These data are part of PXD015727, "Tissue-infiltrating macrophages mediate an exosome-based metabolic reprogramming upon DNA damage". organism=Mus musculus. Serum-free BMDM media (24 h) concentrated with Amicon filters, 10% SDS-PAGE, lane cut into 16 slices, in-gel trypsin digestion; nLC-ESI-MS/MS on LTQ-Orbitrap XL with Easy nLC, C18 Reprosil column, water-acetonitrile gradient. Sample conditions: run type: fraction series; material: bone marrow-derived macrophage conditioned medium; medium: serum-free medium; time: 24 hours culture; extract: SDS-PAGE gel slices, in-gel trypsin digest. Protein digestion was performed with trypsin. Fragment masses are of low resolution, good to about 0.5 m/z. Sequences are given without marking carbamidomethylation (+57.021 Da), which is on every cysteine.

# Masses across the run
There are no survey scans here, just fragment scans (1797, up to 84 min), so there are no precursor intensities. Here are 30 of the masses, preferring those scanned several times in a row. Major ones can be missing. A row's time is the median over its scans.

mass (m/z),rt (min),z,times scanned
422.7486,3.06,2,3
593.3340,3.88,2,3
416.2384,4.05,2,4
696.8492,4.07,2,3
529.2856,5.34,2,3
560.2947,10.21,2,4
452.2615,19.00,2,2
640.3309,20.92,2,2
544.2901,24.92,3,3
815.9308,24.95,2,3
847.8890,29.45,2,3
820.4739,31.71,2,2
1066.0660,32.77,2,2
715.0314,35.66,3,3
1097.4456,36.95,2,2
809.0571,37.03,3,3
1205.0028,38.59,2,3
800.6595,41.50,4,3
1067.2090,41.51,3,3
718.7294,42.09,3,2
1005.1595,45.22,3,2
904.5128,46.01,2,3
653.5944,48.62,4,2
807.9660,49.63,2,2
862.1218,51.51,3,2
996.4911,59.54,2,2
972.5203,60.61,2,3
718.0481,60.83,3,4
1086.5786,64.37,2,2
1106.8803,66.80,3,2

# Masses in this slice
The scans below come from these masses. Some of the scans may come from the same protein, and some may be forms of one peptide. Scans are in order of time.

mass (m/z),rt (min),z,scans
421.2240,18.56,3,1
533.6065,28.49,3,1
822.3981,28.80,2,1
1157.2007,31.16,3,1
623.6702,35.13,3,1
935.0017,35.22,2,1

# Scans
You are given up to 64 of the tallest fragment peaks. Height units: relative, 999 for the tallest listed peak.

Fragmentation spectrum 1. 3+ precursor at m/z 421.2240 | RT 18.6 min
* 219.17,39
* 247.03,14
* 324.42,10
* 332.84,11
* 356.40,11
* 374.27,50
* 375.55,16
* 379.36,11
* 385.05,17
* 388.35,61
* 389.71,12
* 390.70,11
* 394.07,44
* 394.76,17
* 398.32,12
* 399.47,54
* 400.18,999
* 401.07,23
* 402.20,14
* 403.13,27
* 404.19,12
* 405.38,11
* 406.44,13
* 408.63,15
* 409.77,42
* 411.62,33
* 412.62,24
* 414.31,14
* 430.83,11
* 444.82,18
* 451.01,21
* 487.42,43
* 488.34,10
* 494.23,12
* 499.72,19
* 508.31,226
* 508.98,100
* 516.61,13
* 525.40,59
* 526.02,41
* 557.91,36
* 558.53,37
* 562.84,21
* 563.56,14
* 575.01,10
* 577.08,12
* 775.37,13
Peptide: M(ox)VDREQLVQK
Estimated probability: 0.99
From: 14-3-3 protein gamma (Ywhag, P61982)
Fragment matches:
* 219.17 = a2
* 374.27 = y3
* 388.35 = b6 2+
* 451.01 = y7 2+
* 487.42 = y4
* 488.34 = y4 isotope
* 508.31 = y8 2+
* 557.91 = y9 2+

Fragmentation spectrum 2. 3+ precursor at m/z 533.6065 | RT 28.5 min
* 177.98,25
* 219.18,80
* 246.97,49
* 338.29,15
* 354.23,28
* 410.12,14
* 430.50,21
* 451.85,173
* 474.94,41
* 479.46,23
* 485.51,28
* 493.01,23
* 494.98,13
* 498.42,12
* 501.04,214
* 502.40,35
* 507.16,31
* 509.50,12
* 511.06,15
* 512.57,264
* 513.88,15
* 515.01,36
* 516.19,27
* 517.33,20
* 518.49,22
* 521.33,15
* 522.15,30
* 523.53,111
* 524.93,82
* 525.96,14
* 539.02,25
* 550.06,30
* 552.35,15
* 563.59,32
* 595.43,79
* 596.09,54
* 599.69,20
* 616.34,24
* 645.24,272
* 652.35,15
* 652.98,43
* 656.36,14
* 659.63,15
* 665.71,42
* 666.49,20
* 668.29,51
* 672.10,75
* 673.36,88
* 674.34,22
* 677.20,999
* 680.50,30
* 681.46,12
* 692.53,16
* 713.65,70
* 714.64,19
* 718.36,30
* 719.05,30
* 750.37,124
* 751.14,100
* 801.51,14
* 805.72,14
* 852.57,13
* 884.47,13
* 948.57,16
Peptide: VFYLKM(ox)KGDYYR
Estimated probability: 0.99
From: 14-3-3 protein gamma (Ywhag, P61982) (or a close relative)
Fragment matches:
* 219.18 = a2
* 246.97 = b2
* 451.85 = y10 3+
* 474.94 = y7 2+
* 501.04 = y3
* 523.53 = b4
* 539.02 = y8 2+
* 595.43 = y9 2+
* 616.34 = y4
* 673.36 = y5
* 674.34 = y5 isotope
* 677.20 = y10 2+
* 750.37 = y11 2+

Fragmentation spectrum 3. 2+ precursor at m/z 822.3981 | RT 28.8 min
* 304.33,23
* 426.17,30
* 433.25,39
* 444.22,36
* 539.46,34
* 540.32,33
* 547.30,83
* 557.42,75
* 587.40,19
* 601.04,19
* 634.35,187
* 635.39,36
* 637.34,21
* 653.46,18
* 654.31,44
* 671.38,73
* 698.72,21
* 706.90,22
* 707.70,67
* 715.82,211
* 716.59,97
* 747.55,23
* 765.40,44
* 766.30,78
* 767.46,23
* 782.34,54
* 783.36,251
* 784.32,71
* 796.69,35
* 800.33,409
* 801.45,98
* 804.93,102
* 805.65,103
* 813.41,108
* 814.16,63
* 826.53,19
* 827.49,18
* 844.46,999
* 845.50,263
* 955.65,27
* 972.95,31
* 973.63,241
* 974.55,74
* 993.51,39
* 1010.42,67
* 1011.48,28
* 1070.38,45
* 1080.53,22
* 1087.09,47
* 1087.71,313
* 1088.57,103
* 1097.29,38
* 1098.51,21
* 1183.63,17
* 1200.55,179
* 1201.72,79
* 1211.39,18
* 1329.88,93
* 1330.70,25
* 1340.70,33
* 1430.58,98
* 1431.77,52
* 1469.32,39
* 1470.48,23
Peptide: NVTELNEPLSNEER
Estimated probability: 0.99
From: 14-3-3 protein gamma (Ywhag, P61982)
Fragment matches:
* 304.33 = y2
* 426.17 = b4-H2O
* 433.25 = y3
* 444.22 = b4
* 539.46 = b5-H2O
* 547.30 = y4
* 557.42 = b5
* 634.35 = y5
* 635.39 = y5 isotope
* 653.46 = b6-H2O
* 654.31 = b6-NH3
* 671.38 = b6
* 715.82 = y12 2+
* 747.55 = y6
* 765.40 = y13 2+
* 782.34 = b7-H2O
* 783.36 = b7-NH3
* 784.32 = b7-NH3 isotope
* 800.33 = b7
* 801.45 = b7 isotope
* 813.41 = precursor-H2O 2+
* 826.53 = y7-H2O
* 844.46 = y7
* 845.50 = y7 isotope
* 973.63 = y8
* 974.55 = y8 isotope
* 993.51 = b9-NH3
* 1010.42 = b9
* 1011.48 = b9 isotope
* 1080.53 = b10-NH3
* 1087.71 = y9
* 1088.57 = y9 isotope
* 1200.55 = y10
* 1201.72 = y10 isotope
* 1329.88 = y11
* 1330.70 = y11 isotope
* 1340.70 = b12
* 1430.58 = y12
* 1431.77 = y12 isotope

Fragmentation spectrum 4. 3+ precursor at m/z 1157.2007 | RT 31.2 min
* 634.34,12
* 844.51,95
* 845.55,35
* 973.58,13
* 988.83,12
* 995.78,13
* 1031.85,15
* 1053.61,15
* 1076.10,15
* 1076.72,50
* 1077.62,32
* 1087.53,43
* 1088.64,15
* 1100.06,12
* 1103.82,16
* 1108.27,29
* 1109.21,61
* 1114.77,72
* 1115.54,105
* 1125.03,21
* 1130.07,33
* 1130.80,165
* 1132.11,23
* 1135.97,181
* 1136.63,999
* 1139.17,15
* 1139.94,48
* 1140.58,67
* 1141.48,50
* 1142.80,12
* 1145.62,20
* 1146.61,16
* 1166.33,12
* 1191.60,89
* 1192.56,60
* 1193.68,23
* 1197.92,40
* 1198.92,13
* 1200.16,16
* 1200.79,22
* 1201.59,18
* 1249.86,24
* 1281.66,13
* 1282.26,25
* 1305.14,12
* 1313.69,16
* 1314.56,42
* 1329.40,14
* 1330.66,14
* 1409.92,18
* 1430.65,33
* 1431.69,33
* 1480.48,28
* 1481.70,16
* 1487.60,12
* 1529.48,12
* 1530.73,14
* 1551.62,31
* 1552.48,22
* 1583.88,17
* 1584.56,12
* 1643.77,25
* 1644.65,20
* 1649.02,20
Compared with scan 3, this peptide measures about 1825.80 Da heavier. The peaks in common include scan 3's y7, y9, y10 and y12.
Peptide: LAEQAERYDDM(ox)AAAM(ox)KNVTELNEPLSNEER
Estimated probability: 0.99
From: 14-3-3 protein gamma (Ywhag, P61982)
Fragment matches:
* 844.51 = y7
* 845.55 = y7 isotope
* 1087.53 = y9
* 1088.64 = y9 isotope
* 1135.97 = b20 2+
* 1139.94 = y20 2+
* 1191.60 = b10
* 1192.56 = b10 isotope
* 1200.79 = y10
* 1201.59 = y10 isotope
* 1430.65 = y12
* 1431.69 = y12 isotope
* 1480.48 = b13
* 1551.62 = b14
* 1552.48 = b14 isotope
* 1643.77 = y14
* 1644.65 = y14 isotope

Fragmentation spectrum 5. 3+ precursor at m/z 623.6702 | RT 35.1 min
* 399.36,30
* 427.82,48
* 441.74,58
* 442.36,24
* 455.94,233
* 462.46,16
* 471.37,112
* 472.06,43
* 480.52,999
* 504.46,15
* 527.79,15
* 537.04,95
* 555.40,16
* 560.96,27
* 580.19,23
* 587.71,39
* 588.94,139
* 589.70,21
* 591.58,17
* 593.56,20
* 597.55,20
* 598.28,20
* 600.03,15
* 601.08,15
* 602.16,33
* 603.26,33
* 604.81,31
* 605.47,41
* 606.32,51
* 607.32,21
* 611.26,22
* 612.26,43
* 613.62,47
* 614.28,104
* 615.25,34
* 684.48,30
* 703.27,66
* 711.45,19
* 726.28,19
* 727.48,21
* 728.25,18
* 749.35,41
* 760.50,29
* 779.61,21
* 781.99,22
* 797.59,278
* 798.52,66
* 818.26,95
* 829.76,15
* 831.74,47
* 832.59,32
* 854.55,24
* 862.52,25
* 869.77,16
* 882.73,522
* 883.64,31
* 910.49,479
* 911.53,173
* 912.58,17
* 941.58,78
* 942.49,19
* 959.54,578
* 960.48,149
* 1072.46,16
Peptide: IAKEIEIIPLQRDDES
Estimated probability: 0.99
From: Inositol monophosphatase 1 (Impa1, O55023)
Fragment matches:
* 442.36 = b4
* 455.94 = b8 2+
* 471.37 = y8-H2O 2+
* 480.52 = y8 2+
* 537.04 = y9 2+
* 560.96 = b10 2+
* 588.94 = b15 3+
* 593.56 = y10 2+
* 603.26 = y5-H2O
* 684.48 = b6
* 749.35 = y6
* 760.50 = b13 2+
* 797.59 = b7
* 798.52 = b7 isotope
* 818.26 = b14 2+
* 862.52 = y7
* 882.73 = b15 2+
* 910.49 = b8
* 911.53 = b8 isotope
* 959.54 = y8
* 960.48 = y8 isotope

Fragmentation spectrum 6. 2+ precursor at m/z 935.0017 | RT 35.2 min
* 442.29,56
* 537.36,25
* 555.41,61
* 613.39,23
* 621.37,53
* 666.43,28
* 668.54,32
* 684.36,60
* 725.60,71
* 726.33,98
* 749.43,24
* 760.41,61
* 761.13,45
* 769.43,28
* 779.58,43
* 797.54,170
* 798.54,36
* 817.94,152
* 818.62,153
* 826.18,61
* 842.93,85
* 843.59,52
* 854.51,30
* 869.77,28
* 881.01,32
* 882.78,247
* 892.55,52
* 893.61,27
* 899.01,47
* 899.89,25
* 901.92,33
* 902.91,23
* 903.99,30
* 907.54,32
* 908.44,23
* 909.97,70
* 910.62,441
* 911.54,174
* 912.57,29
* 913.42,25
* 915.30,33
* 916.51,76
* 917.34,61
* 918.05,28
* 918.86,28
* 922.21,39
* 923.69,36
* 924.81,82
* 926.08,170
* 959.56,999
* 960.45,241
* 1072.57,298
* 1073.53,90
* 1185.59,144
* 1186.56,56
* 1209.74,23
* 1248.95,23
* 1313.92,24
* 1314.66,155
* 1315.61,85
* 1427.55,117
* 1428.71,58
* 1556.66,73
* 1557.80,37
The same neutral mass as scan 5, in a different charge state and at about the same time. The peaks in common include that scan's b4, b6, b7, b8, b14 2+, b15 2+, y6 and y8.
Peptide: IAKEIEIIPLQRDDES
Estimated probability: 0.99
From: Inositol monophosphatase 1 (Impa1, O55023)
Fragment matches:
* 442.29 = b4
* 537.36 = b5-H2O
* 555.41 = b5
* 621.37 = y5
* 666.43 = b6-H2O
* 684.36 = b6
* 749.43 = y6
* 769.43 = a7
* 779.58 = b7-H2O
* 797.54 = b7
* 798.54 = b7 isotope
* 817.94 = b14 2+
* 842.93 = y14 2+
* 882.78 = b15 2+
* 892.55 = b8-H2O
* 910.62 = b8
* 911.54 = b8 isotope
* 926.08 = precursor-H2O 2+
* 959.56 = y8
* 960.45 = y8 isotope
* 1072.57 = y9
* 1073.53 = y9 isotope
* 1185.59 = y10
* 1186.56 = y10 isotope
* 1314.66 = y11
* 1315.61 = y11 isotope

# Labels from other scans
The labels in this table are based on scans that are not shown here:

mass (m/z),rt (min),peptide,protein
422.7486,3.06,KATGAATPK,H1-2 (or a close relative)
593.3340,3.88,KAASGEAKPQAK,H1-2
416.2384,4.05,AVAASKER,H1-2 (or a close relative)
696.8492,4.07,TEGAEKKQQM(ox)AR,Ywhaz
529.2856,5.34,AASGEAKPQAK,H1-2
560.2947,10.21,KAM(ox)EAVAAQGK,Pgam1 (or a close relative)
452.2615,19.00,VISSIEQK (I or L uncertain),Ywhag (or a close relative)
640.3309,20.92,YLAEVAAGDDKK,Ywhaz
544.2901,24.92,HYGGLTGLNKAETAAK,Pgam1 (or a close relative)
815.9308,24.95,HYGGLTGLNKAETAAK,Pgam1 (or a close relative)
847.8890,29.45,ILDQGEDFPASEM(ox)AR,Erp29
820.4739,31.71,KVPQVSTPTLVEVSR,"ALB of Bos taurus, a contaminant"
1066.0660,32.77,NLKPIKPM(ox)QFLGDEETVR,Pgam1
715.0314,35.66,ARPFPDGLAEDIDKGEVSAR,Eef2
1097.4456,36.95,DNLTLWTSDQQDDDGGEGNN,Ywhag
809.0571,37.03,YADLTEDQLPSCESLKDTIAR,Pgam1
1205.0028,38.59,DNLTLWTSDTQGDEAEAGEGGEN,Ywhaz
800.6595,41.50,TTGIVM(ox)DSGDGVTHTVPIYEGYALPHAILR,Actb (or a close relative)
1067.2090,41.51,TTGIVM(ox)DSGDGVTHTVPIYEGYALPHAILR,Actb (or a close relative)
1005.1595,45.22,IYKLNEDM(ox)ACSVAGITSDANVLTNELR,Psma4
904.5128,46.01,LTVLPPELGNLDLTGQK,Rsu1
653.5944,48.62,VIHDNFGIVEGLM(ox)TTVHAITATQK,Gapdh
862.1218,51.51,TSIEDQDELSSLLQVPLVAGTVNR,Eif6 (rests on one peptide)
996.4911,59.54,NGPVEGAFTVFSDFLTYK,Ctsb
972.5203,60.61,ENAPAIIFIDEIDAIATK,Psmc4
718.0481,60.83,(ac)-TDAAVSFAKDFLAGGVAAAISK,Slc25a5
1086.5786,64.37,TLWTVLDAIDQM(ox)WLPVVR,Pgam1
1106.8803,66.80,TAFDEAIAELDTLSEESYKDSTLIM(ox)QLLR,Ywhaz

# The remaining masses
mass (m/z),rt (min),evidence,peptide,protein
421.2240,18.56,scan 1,M(ox)VDREQLVQK,Ywhag
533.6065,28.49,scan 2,VFYLKM(ox)KGDYYR,Ywhag (or a close relative)
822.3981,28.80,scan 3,NVTELNEPLSNEER,Ywhag
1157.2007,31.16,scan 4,LAEQAERYDDM(ox)AAAM(ox)KNVTELNEPLSNEER,Ywhag
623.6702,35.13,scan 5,IAKEIEIIPLQRDDES,Impa1
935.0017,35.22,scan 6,IAKEIEIIPLQRDDES,Impa1
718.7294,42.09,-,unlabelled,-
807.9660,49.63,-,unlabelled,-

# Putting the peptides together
- Scans 1, 2, 3 and 4: 4 peptides of 14-3-3 protein gamma (Ywhag, P61982). These scans cover residues 1-10, 13-42 and 121-132 of its 247 residues. 1 of the peptides could also come from a close relative.